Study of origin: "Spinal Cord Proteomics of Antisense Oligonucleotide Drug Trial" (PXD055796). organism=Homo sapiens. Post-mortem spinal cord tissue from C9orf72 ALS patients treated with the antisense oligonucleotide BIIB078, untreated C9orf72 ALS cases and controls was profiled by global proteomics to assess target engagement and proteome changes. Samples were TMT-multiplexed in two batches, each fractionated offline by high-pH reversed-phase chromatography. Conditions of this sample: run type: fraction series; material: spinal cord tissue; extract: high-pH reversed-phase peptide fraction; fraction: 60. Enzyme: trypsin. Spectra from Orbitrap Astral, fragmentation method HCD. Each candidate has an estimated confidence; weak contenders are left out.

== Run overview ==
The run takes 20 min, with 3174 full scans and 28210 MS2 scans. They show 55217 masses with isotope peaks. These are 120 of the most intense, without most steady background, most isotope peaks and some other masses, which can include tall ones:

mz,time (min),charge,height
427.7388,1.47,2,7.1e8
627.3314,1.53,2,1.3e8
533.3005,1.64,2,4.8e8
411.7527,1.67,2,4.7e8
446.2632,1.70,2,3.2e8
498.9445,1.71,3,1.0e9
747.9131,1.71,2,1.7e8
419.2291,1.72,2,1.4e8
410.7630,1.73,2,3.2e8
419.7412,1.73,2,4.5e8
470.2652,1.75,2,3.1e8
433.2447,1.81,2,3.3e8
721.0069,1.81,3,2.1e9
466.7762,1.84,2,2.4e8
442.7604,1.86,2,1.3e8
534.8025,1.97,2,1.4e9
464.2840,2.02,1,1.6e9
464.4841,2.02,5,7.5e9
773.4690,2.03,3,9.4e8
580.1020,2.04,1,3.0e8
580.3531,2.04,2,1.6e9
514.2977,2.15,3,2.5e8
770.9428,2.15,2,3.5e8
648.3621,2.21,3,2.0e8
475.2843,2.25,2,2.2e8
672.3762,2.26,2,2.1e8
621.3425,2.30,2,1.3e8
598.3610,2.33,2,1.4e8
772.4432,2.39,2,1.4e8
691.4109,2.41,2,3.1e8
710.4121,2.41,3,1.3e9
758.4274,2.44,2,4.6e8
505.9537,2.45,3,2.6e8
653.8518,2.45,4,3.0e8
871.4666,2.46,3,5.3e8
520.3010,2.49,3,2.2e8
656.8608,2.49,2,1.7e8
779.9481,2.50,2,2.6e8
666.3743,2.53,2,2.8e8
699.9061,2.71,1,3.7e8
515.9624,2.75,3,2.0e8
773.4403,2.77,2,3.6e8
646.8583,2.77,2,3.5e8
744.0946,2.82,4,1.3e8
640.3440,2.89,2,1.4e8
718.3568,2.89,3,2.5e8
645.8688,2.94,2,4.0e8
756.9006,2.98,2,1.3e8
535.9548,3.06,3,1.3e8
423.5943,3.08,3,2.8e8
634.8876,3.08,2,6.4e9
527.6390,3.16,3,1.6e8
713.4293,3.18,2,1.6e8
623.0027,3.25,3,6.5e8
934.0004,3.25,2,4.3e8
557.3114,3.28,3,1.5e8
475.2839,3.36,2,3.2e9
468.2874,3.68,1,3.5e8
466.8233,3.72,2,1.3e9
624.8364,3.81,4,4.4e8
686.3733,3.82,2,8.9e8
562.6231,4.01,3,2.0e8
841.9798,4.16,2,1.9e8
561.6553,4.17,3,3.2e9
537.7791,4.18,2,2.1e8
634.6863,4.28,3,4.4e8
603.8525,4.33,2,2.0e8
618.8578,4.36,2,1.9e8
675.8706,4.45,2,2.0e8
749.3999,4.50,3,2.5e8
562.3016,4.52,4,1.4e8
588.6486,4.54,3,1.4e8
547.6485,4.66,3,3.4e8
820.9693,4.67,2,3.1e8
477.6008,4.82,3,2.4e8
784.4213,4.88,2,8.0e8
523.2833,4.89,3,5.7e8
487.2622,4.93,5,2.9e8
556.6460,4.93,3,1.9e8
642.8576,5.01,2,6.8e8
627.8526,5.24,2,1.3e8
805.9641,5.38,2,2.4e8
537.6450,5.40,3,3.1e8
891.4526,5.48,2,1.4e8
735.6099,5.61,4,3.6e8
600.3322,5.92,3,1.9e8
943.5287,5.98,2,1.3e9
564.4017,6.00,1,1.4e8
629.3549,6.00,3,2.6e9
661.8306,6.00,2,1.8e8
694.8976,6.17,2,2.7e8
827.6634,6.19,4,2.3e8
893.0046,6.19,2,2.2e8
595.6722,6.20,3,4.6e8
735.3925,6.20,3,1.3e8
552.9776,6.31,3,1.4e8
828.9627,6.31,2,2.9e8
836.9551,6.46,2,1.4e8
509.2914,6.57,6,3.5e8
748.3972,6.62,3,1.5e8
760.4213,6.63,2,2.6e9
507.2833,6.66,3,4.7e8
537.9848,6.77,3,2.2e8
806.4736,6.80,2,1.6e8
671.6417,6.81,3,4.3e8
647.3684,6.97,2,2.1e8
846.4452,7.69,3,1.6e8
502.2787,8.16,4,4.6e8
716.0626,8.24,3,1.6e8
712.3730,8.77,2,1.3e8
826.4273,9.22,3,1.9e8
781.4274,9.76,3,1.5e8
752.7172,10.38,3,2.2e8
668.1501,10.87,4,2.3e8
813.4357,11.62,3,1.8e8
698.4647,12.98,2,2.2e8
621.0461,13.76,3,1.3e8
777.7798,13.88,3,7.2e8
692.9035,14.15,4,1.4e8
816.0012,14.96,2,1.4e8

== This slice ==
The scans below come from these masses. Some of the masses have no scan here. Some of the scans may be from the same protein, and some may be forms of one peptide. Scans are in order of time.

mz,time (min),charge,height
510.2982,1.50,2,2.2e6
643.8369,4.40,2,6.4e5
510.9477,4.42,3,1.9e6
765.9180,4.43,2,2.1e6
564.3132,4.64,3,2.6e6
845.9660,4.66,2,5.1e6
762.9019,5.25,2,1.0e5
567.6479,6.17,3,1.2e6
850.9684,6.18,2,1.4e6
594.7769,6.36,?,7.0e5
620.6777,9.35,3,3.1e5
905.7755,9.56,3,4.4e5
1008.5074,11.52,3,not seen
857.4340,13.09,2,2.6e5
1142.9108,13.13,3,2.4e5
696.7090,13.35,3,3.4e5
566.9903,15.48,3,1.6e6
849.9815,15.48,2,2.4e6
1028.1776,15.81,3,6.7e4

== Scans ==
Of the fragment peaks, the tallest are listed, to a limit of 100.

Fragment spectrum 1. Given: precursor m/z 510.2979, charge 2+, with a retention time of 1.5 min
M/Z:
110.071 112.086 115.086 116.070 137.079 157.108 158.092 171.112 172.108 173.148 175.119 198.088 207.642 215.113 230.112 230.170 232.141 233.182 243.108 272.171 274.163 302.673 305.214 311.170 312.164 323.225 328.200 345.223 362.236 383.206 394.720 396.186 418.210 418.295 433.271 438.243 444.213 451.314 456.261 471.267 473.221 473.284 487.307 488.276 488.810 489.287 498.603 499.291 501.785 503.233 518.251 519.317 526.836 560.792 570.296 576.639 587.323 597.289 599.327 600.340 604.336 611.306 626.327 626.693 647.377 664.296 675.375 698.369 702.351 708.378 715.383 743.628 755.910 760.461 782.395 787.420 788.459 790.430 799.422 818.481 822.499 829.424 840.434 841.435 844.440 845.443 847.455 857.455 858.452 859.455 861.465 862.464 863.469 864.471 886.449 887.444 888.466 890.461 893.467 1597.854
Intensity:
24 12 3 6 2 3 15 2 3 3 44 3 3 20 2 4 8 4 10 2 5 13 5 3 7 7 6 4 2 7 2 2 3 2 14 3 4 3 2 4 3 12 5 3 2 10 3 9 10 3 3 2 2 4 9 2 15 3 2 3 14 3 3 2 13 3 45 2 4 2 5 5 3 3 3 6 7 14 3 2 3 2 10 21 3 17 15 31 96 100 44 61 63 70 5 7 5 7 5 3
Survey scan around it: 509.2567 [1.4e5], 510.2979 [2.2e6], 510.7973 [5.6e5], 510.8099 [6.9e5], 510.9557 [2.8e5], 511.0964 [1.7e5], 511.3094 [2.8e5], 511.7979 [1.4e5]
Candidate: (tmtpro)-QNGAIGR
How sure: almost certain, 99%
From: ATP-dependent RNA helicase DHX15 (DHX15, O43143)
Peaks accounted for: b(4) at 675.38; y(1) at 175.12; y(2)-NH3 at 215.11; y(1)-NH3 at 158.09; y(6) at 587.32; b(1) at 433.27; b(3) at 604.34; a(4) at 647.38; immonium R-NH3 at 112.09; y(5) at 473.28; prec-NH3²⁺ at 501.79; int NGA at 243.11; y(6)-NH3 at 570.30; y(2) at 232.14; b(5) at 788.46; y(3)-NH3 at 328.20; whole tag at 305.21; y(3) at 345.22; a(5) at 760.46; y(1)-H2O at 157.11; y(5)-NH3 at 456.26; a(2) at 519.32

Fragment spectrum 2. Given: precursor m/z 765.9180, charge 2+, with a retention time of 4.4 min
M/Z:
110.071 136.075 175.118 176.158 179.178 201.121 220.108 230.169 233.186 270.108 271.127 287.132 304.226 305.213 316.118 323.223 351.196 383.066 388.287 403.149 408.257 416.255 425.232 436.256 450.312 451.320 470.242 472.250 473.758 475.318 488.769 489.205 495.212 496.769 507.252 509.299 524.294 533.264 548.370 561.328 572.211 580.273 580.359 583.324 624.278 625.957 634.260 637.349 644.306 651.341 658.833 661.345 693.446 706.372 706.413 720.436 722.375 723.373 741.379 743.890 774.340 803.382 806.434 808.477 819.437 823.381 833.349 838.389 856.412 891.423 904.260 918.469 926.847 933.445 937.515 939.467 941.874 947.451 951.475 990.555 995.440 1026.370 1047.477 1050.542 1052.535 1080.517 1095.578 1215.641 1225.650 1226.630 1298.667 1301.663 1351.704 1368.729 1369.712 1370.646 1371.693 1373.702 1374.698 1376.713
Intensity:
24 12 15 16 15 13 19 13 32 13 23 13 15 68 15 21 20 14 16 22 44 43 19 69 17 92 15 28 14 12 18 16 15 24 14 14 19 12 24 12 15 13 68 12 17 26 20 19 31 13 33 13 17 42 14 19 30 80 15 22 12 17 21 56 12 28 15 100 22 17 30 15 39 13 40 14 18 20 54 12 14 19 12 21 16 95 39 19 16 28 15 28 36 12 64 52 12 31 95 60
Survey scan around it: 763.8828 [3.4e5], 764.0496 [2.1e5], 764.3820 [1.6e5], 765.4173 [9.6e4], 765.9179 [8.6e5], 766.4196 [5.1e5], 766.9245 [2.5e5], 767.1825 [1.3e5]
Candidate: (tmtpro)-MSAEDIEK(tmtpro)
How sure: almost certain, 99%
From: Malignant T-cell-amplified sequence 1 (MCTS1, Q9ULC4) (or a close relative)
Peaks accounted for: b(5) at 838.39; b(7) at 1080.52; y(1) at 451.32; b(4) at 723.37; b(1) at 436.26; whole tag at 305.21; y(2) at 580.36; y(4) at 808.48; b(6) at 951.48; a(1) at 408.26; y(5) at 937.52; y(7) at 1095.58; y(3) at 693.45; y(6)-H2O at 990.56

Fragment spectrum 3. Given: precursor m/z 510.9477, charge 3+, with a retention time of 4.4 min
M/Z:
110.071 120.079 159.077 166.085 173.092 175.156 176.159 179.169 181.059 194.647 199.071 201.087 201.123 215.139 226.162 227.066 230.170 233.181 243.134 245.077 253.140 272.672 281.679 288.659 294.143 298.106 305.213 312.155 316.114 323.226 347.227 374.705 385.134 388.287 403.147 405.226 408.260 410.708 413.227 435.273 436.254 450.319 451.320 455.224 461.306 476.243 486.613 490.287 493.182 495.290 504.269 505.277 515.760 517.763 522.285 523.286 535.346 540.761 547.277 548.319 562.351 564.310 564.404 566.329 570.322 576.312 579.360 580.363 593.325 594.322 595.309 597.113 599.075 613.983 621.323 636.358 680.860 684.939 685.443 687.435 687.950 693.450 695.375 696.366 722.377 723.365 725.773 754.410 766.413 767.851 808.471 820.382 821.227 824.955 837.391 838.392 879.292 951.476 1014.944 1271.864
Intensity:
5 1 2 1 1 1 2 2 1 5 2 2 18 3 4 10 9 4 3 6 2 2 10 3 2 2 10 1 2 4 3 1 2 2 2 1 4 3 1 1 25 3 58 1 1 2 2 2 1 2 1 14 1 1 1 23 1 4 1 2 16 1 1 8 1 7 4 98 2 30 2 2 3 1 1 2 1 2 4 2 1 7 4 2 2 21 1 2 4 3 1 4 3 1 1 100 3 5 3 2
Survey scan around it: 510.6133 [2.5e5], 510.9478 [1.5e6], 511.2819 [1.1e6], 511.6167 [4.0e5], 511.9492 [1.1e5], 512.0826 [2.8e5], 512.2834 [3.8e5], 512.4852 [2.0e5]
The same neutral mass as scan 2, in a different charge state and at about the same time. Recurring here: that scan's b(1), b(4), b(5), b(6), y(1), y(2), y(3) and y(4).
Candidate: (tmtpro)-MSAEDIEK(tmtpro)
How sure: almost certain, 99%
From: Malignant T-cell-amplified sequence 1 (MCTS1, Q9ULC4) (or a close relative)
Peaks accounted for: b(5) at 838.39; y(2) at 580.36; y(1) at 451.32; b(3) at 594.32; b(1) at 436.25; b(2) at 523.29; b(4) at 723.37; y(2)-H2O at 562.35; prec-NH3³⁺ at 505.28; y(2)-H2O²⁺ at 281.68; whole tag at 305.21; int ED-H2O at 227.07; a(3) at 566.33; b(3)-H2O at 576.31; y(3) at 693.45; int ED at 245.08; b(6) at 951.48; a(4) at 695.38; a(1) at 408.26; b(5)-H2O at 820.38; y(1)²⁺ at 226.16; int IE at 243.13; int IE-CO at 215.14; y(3)²⁺ at 347.23; int AE at 201.09; int SAED at 403.15; int SA at 159.08; a(2) at 495.29; int AED at 316.11; y(4) at 808.47; int AE-CO at 173.09

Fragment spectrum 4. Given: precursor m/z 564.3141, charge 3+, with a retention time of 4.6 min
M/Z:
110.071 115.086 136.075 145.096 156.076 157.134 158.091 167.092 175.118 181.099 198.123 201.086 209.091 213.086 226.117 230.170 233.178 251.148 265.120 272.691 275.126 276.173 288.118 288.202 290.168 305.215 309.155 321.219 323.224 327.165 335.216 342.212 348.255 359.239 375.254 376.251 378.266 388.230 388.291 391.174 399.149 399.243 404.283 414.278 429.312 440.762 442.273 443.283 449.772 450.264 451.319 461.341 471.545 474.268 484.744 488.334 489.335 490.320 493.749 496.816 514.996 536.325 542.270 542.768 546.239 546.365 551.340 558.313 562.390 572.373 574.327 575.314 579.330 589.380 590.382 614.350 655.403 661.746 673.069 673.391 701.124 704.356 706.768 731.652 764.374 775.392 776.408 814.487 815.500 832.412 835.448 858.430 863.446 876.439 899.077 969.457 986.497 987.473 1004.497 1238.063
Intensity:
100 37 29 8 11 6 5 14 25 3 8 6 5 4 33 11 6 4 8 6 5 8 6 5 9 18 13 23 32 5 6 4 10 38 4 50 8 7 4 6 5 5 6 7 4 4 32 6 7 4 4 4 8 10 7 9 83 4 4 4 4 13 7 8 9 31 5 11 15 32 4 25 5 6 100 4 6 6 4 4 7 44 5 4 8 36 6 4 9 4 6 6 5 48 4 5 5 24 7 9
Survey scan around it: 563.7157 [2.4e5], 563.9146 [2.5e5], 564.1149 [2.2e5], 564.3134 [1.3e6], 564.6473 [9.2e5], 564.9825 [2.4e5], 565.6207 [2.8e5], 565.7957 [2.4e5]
Candidate: (tmtpro)-ALTPQTAETDAIR
How sure: almost certain, 99%
From: EARP and GARP complex-interacting protein 1 (EIPR1, Q53HC9)
Peaks accounted for: b(3) at 590.38; b(2) at 489.34; b(1) at 376.25; y(8) at 876.44; y(6) at 704.36; y(3) at 359.24; y(7) at 775.39; int PQ at 226.12; b(3)-H2O at 572.37; y(1) at 175.12; y(5) at 575.31; y(9)-NH3 at 987.47; whole tag at 305.22; a(3) at 562.39; int TPQ-H2O at 309.16; prec-H2O³⁺ at 558.31; y(4) at 474.27; a(1) at 348.26; b(5) at 815.50; y(10)-NH3²⁺ at 542.77; int PQ-CO at 198.12; y(10)-H2O²⁺ at 542.27; y(9) at 1004.50; int TDA at 288.12; y(8)-H2O at 858.43; int AE at 201.09; y(2) at 288.20; int TPQ at 327.17; y(1)-NH3 at 158.09; y(9)-H2O at 986.50; y(9)-H2O²⁺ at 493.75; a(2) at 461.34; y(3)-NH3 at 342.21

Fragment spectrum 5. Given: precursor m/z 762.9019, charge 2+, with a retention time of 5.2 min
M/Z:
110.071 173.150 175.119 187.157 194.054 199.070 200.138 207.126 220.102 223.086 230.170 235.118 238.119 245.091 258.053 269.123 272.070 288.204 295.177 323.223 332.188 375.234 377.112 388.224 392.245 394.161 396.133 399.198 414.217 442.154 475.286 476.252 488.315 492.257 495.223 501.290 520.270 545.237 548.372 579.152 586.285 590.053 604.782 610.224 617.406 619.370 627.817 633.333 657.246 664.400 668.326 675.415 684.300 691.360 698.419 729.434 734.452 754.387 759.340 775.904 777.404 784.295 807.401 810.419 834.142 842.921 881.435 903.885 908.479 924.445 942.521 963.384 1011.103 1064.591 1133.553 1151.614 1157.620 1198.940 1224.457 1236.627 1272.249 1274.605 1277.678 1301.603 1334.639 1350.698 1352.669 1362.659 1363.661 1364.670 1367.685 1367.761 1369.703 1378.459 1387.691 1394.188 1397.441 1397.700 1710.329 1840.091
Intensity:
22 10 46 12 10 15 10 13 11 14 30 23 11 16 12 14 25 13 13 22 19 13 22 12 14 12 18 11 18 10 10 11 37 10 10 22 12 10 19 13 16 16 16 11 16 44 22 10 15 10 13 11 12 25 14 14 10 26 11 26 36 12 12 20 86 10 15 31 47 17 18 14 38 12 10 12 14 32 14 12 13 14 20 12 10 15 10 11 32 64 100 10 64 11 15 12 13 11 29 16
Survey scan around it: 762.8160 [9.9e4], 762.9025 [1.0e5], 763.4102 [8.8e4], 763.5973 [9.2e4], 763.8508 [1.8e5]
Candidate: (tmtpro)-SLNEC(cam)ESLLR
How sure: highly likely, 90%
From: Disks large homolog 5 (DLG5, Q8TDM6)
Peaks accounted for: y(1) at 175.12; b(3) at 619.37; y(4) at 488.32; y(6) at 777.40; prec-NH3²⁺ at 754.39; b(9) at 1350.70; b(1) at 392.25; y(2) at 288.20; y(9) at 1133.55

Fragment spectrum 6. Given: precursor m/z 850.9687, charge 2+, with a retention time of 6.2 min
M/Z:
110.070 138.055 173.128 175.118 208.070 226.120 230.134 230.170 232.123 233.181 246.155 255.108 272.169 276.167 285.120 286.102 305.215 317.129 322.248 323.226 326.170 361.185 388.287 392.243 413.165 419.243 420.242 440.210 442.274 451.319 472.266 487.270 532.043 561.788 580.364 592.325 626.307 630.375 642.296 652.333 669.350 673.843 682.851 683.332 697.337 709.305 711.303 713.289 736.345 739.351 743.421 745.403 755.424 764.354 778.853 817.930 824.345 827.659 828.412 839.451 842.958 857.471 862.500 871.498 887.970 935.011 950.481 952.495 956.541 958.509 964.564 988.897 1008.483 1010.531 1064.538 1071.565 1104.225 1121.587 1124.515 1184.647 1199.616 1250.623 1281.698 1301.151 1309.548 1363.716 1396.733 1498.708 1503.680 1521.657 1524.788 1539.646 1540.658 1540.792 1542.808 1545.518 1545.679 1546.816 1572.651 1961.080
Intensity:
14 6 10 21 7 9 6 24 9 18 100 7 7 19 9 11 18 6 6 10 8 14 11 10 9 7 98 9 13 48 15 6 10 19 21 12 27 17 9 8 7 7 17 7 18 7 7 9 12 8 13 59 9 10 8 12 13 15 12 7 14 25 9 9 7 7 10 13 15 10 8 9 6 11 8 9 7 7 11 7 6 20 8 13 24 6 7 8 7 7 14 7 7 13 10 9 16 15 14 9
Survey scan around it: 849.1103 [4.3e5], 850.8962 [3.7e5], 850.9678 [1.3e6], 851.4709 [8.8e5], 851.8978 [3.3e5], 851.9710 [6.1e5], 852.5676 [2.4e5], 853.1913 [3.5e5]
Candidate: (tmtpro)-DPIDVNYEK(tmtpro)
How sure: almost certain, 99%
From: Poly [ADP-ribose] polymerase 1 (PARP1, P09874)
Peaks accounted for: b(1) at 420.24; b(4) at 745.40; y(1) at 451.32; y(4) at 857.47; y(2) at 580.36; b(8) at 1250.62; whole tag at 305.22; b(3) at 630.38; y(5) at 956.54; y(3) at 743.42; b(6) at 958.51; a(1) at 392.24; y(6) at 1071.57; y(8) at 1281.70; int PID at 326.17; y(7) at 1184.65; b(7) at 1121.59; y(4)-H2O at 839.45

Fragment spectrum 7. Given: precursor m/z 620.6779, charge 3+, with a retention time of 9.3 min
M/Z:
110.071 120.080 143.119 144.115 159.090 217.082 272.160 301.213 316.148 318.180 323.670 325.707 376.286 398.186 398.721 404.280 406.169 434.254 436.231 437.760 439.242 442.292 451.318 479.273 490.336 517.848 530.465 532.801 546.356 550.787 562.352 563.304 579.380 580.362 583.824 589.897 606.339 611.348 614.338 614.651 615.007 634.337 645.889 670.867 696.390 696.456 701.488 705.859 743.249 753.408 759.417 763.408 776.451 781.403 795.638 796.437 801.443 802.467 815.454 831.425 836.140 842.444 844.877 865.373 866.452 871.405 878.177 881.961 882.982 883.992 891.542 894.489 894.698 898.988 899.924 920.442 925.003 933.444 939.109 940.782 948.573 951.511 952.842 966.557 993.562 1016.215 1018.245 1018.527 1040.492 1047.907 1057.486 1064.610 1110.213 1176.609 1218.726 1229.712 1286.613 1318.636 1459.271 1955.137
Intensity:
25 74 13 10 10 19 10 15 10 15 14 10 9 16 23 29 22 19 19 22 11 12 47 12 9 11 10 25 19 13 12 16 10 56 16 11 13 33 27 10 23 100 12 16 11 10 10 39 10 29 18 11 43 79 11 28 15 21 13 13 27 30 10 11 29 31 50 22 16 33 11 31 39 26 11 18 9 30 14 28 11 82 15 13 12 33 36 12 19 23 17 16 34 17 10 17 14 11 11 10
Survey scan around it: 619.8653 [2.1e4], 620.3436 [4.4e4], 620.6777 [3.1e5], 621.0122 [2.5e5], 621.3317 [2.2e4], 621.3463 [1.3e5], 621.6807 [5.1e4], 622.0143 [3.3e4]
Candidate: (tmtpro)-EEAFLGITDEK(tmtpro)
How sure: almost certain, 99%
From: Mannose-binding protein C (MBL2, P11226)
Peaks accounted for: b(3) at 634.34; b(6) at 951.51; b(4) at 781.40; immonium F at 120.08; y(2) at 580.36; y(1) at 451.32; b(5) at 894.49; a(4) at 753.41; y(4) at 796.44; y(4)²⁺ at 398.72; prec-NH3³⁺ at 615.01; b(1) at 434.25; b(2) at 563.30; b(7) at 1064.61; int FLG at 318.18; a(3) at 606.34; y(6) at 966.56; y(2)-H2O at 562.35; b(4)-H2O at 763.41; int GIT at 272.16

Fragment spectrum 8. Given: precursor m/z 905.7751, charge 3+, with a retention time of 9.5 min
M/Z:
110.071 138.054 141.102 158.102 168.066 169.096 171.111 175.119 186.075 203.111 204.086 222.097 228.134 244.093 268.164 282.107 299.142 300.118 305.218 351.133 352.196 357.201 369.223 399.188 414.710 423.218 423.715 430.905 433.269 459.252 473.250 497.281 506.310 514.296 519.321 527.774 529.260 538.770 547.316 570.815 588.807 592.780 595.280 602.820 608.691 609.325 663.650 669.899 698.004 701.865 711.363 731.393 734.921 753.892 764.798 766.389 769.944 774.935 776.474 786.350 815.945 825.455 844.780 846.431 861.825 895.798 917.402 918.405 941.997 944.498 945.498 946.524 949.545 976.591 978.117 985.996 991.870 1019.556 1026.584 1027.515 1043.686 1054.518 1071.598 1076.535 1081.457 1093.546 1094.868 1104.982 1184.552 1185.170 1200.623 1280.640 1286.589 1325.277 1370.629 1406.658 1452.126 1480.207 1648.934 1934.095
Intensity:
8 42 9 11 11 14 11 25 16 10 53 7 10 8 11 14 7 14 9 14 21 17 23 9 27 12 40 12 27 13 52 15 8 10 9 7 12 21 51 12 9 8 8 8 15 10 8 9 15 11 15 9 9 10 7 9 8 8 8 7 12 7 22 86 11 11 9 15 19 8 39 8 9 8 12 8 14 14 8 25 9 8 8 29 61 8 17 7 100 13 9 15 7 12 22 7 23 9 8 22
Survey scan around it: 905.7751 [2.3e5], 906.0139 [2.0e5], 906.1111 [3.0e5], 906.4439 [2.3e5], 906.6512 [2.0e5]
Candidate: (tmtpro)-QNPSDVMVAVGEPAVMEC(cam)QPPR
How sure: almost certain, 99%
From: Roundabout homolog 1 (ROBO1, Q9Y6N7)
Peaks accounted for: y(10) at 1184.55; b(5) at 846.43; b(2) at 547.32; b(6) at 945.50; b(7) at 1076.54; b(1) at 433.27; y(1) at 175.12; y(3) at 369.22; y(12) at 1370.63; y(3)-NH3 at 352.20; y(4) at 497.28; int PSD at 300.12; int PSD-H2O at 282.11; int PAV at 268.16; int AVG at 228.13; b(4) at 731.39; y(7) at 917.40; a(2) at 519.32; int PSDV at 399.19; y(10)²⁺ at 592.78; y(6) at 786.35

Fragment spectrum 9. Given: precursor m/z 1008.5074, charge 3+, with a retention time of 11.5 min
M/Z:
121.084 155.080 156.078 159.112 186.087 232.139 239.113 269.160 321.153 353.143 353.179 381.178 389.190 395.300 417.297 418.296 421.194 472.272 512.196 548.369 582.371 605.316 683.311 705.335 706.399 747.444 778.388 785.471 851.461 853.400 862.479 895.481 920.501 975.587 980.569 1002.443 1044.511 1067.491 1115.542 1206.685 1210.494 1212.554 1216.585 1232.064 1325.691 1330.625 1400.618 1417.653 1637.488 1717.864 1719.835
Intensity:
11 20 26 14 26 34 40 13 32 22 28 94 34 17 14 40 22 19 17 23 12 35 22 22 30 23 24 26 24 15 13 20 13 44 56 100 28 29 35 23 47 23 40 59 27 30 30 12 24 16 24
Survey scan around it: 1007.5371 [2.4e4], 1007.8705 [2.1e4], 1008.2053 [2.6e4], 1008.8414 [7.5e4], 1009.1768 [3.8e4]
Candidate: (tmtpro)-LLDSLEPPGEPGPSTNIPENDTVDGR
How sure: highly likely, 90%
From: Protein TFG (TFG, Q92734)
Peaks accounted for: y(9) at 1002.44; int EPPG at 381.18; b(6) at 975.59; b(1) at 418.30; y(10) at 1115.54; y(2) at 232.14; y(13)-NH3 at 1400.62; y(12) at 1330.63; y(11)-NH3 at 1212.55; y(13) at 1417.65

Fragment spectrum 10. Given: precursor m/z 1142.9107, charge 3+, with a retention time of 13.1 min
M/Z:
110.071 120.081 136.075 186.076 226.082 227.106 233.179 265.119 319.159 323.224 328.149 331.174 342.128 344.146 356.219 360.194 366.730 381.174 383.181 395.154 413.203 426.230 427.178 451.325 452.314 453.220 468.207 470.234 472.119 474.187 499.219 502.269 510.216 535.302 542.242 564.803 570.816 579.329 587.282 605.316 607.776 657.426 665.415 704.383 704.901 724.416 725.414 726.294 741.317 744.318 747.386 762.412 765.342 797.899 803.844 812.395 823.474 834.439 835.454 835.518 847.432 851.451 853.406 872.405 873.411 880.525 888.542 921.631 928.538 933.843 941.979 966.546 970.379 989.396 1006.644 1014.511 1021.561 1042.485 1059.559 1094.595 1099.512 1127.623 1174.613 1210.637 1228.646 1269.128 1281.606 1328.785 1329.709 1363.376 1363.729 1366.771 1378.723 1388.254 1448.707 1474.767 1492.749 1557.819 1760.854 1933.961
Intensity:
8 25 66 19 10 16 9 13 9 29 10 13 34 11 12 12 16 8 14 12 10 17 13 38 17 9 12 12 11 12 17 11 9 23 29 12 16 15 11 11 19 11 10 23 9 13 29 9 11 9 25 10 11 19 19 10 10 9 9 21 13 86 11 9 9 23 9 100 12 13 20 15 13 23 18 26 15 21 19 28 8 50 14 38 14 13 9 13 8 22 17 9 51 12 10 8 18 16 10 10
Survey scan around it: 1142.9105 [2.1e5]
Candidate: (tmtpro)-NGEVFYLTYTPEDVEGNVQLETGDK(tmtpro) with an M+1 precursor
How sure: almost certain, 99%
From: Cold shock domain-containing protein E1 (CSDE1, O75534)
Peaks accounted for: b(5) at 851.45; immonium Y at 136.08; b(7) at 1127.62; y(1) at 451.33; b(8)-H2O at 1210.64; int PED at 342.13; y(4) iso1 at 725.41; y(7) at 1094.60; b(6) at 1014.51; y(11)²⁺ at 747.39; immonium F at 120.08; b(4) at 704.38; b(10) at 1492.75; y(6) at 966.55; b(8) at 1228.65; y(4) at 724.42; b(3) at 605.32; int EDV at 344.15; int TPE at 328.15; y(15) at 1933.96; b(5)-NH3 at 834.44; y(5)-H2O at 835.45; b(10)-H2O at 1474.77

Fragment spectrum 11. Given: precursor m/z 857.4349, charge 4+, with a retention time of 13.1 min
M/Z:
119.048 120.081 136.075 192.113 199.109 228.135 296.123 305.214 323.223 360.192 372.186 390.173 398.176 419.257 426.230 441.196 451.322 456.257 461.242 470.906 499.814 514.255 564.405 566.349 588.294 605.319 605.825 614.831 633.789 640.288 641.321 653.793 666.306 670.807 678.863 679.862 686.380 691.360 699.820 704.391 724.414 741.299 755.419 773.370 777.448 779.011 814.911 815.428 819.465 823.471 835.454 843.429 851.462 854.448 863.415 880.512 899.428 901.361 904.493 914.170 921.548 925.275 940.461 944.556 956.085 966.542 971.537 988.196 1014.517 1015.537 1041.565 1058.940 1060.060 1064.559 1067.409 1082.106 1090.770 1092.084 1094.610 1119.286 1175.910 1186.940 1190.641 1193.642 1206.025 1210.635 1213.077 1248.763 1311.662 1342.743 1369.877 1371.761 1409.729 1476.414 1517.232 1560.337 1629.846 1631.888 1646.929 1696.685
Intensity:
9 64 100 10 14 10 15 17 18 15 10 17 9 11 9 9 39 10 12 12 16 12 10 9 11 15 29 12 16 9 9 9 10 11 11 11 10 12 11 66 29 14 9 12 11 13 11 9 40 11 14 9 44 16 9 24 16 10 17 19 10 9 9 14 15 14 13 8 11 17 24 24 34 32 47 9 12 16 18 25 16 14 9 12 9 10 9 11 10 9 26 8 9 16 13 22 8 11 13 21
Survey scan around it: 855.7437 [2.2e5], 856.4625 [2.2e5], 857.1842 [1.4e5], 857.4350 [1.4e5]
Candidate: (tmtpro)-NGEVFYLTYTPEDVEGNVQLETGDK(tmtpro) with an M+1 precursor
How sure: highly likely, 90%
From: Cold shock domain-containing protein E1 (CSDE1, O75534)
Peaks accounted for: immonium Y at 136.08; b(4) at 704.39; immonium F at 120.08; b(5) at 851.46; y(1) at 451.32; y(4) at 724.41; y(7) at 1094.61; whole tag at 305.21; y(13)²⁺ at 854.45; b(3) at 605.32; y(6) at 966.54; y(5)-H2O at 835.45; b(1) at 419.26; b(3)-NH3 at 588.29; b(6) at 1014.52; a(5) at 823.47; b(8)-H2O at 1210.64; b(4)-H2O at 686.38; y(2) at 566.35; int PEDV at 441.20

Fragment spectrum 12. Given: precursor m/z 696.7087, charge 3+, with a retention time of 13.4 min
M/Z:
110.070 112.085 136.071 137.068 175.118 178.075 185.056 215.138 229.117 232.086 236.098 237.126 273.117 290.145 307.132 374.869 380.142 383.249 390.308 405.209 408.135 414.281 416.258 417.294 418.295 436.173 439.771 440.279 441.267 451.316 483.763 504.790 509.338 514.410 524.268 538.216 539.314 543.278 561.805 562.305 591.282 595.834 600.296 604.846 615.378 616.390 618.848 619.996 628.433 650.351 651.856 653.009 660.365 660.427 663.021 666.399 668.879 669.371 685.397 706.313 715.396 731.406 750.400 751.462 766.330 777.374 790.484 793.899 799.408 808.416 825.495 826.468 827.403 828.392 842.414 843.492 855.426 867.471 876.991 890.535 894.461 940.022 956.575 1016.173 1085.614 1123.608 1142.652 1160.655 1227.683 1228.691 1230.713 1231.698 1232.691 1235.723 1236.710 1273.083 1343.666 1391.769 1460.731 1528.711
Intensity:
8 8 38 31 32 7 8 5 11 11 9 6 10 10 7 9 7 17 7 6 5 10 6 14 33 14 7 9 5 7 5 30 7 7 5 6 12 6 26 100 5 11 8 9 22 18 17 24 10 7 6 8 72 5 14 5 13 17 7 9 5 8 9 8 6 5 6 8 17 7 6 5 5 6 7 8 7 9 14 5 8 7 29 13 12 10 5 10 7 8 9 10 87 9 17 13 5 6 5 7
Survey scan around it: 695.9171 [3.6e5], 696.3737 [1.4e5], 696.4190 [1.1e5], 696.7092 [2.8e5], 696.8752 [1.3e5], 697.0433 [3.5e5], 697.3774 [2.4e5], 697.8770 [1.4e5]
Candidate: (tmtpro)-IPIHNEDITYDELVL
How sure: almost certain, 99%
From: Protein TFG (TFG, Q92734)
Peaks accounted for: b(7)²⁺ at 562.31; b(9)-H2O²⁺ at 660.37; b(1) at 418.30; b(6)²⁺ at 504.79; b(8)²⁺ at 618.85; b(9)²⁺ at 669.37; b(4)²⁺ at 383.25; b(11)-H2O²⁺ at 799.41; b(3) at 628.43; b(7) at 1123.61; int PIHNED at 706.31; immonium H at 110.07; int TYD at 380.14; a(1) at 390.31; b(11)²⁺ at 808.42; y(14)-NH3²⁺ at 827.40; int PIHNE at 591.28

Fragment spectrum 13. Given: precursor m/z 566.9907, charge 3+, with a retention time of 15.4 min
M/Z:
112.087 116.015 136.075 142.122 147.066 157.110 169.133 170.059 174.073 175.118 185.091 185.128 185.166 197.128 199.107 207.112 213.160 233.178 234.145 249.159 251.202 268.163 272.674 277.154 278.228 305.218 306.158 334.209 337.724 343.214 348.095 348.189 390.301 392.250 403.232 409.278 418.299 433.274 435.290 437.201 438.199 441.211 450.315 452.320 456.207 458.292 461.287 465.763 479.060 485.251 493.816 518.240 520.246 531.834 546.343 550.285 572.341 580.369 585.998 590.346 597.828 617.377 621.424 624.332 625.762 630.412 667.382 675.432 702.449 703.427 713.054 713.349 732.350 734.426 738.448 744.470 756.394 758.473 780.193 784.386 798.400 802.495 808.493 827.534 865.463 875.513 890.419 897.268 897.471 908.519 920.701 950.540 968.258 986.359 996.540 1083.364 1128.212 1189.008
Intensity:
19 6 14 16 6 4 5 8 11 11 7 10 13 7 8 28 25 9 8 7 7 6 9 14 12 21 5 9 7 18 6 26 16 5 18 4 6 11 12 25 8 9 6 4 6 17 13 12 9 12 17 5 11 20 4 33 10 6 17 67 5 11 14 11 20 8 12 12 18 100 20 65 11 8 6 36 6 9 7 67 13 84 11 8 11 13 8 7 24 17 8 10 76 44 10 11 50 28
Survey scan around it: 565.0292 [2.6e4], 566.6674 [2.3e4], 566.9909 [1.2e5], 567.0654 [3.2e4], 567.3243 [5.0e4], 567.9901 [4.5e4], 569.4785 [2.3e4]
Candidate: (tmtpro)-SPTLVIAYLMMR
How sure: almost certain, 99%
From: Dual specificity protein phosphatase 3 (DUSP3, P51452)
Peaks accounted for: b(4) at 703.43; b(5) at 802.50; y(6) at 784.39; b(3) at 590.35; y(5) at 713.35; y(4) at 550.29; y(3) at 437.20; y(7) at 897.47; whole tag at 305.22; immonium R-NH3 at 112.09; immonium Y at 136.08; y(1) at 175.12; b(3)-H2O at 572.34; y(8) at 996.54; b(1) at 392.25; y(2) at 306.16; y(1)-H2O at 157.11

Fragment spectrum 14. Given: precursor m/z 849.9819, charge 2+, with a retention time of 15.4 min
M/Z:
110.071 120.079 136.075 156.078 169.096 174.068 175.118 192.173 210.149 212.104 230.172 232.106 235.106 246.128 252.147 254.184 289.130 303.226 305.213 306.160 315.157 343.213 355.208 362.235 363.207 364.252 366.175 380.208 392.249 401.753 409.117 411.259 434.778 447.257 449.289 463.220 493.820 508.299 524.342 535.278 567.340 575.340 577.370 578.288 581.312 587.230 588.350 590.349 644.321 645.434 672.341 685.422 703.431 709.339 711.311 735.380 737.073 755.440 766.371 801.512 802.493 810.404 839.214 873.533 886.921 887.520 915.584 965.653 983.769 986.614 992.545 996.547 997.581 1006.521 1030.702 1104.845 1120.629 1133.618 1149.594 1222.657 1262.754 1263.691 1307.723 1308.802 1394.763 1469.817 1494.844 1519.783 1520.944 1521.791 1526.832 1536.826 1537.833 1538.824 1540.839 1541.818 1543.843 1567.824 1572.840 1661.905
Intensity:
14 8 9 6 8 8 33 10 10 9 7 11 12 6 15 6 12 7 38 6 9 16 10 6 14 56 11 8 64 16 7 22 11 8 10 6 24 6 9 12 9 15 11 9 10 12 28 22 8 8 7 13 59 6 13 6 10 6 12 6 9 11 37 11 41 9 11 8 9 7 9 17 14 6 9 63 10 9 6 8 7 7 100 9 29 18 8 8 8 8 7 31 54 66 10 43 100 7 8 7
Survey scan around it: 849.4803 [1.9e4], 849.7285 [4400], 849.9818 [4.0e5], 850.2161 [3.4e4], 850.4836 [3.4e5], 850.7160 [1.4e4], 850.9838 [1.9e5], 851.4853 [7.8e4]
Same neutral mass as scan 13, in a different charge state and at about the same time. The peaks in common include that scan's b(1), b(3), b(4), b(5), y(1), y(2) and y(8).
Candidate: (tmtpro)-SPTLVIAYLMMR
How sure: almost certain, 99%
From: Dual specificity protein phosphatase 3 (DUSP3, P51452)
Peaks accounted for: y(11) at 1307.72; b(1) at 392.25; b(4) at 703.43; a(1) at 364.25; whole tag at 305.21; y(1) at 175.12; int PTLV at 411.26; b(3) at 590.35; y(8) at 996.55; b(4)-H2O at 685.42; y(2)-NH3 at 289.13; b(6) at 915.58; int PTLVI at 524.34; immonium Y at 136.08; b(5) at 802.49; int VIAY at 447.26; b(7) at 986.61; b(9) at 1262.75; y(2) at 306.16

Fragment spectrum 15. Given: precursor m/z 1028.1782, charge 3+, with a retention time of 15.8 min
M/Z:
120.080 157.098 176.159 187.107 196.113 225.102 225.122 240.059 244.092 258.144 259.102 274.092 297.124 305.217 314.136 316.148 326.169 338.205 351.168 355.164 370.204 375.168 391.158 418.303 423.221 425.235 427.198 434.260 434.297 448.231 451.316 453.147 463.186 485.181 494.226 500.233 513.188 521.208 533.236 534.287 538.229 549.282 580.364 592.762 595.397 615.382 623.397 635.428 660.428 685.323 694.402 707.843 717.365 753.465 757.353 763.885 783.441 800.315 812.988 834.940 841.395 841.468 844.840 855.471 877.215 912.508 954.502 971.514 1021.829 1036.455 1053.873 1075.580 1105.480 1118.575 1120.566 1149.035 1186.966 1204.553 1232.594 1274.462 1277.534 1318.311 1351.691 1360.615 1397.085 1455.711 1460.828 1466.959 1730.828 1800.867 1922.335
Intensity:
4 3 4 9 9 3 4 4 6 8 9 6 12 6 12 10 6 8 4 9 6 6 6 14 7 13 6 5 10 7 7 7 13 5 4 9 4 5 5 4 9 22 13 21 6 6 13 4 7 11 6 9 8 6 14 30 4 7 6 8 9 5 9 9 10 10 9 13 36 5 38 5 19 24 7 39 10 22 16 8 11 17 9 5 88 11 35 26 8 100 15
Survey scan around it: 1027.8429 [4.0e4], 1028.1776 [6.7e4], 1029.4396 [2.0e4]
Candidate: (tmtpro)-DEPPLDFPDTLEGFEYAFNEK(tmtpro) with an M+1 precursor
How sure: highly likely, 95%
From: Cotranscriptional regulator ARB2A (ARB2A, Q8WUF8)
Peaks accounted for: prec-H2O³⁺ at 1021.83; b(7) at 1118.58; b(2) at 549.28; b(6) at 971.51; y(2) at 580.36; y(5) at 912.51; y(1)-NH3 at 434.30; y(8) at 1351.69; b(13) at 1730.83; y(1) at 451.32; y(3) at 694.40; y(4) at 841.47; y(6) at 1075.58; immonium F at 120.08

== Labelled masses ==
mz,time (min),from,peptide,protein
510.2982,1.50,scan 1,(tmtpro)-QNGAIGR,DHX15
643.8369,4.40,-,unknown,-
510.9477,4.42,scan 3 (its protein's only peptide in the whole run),(tmtpro)-MSAEDIEK(tmtpro),MCTS1 (or a close relative) (rests on one peptide)
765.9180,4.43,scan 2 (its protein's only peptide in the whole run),(tmtpro)-MSAEDIEK(tmtpro),MCTS1 (or a close relative) (rests on one peptide)
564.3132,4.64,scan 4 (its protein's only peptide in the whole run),(tmtpro)-ALTPQTAETDAIR,EIPR1 (rests on one peptide)
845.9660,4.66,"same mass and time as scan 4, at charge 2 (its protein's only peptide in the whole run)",(tmtpro)-ALTPQTAETDAIR,EIPR1 (rests on one peptide)
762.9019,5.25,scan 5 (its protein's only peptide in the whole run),(tmtpro)-SLNEC(cam)ESLLR,DLG5 (rests on one peptide)
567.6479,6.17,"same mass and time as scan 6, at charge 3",(tmtpro)-DPIDVNYEK(tmtpro),PARP1
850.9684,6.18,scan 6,(tmtpro)-DPIDVNYEK(tmtpro),PARP1
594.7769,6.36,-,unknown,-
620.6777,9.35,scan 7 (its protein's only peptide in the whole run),(tmtpro)-EEAFLGITDEK(tmtpro),MBL2 (rests on one peptide)
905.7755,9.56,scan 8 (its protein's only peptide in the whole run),(tmtpro)-QNPSDVMVAVGEPAVMEC(cam)QPPR,ROBO1 (rests on one peptide)
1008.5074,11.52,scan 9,(tmtpro)-LLDSLEPPGEPGPSTNIPENDTVDGR,TFG
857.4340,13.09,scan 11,(tmtpro)-NGEVFYLTYTPEDVEGNVQLETGDK(tmtpro) with an M+1 precursor,CSDE1
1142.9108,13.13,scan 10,(tmtpro)-NGEVFYLTYTPEDVEGNVQLETGDK(tmtpro) with an M+1 precursor,CSDE1
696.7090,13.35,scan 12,(tmtpro)-IPIHNEDITYDELVL,TFG
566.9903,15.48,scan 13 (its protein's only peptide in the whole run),(tmtpro)-SPTLVIAYLMMR,DUSP3 (rests on one peptide)
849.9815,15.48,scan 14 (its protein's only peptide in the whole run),(tmtpro)-SPTLVIAYLMMR,DUSP3 (rests on one peptide)
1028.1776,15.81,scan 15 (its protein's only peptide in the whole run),(tmtpro)-DEPPLDFPDTLEGFEYAFNEK(tmtpro) with an M+1 precursor,ARB2A (rests on one peptide)

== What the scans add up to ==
- Scans 9 and 12: 2 peptides of Protein TFG (TFG, Q92734). These scans cover residues 24-38 and 119-144 of its 400 residues.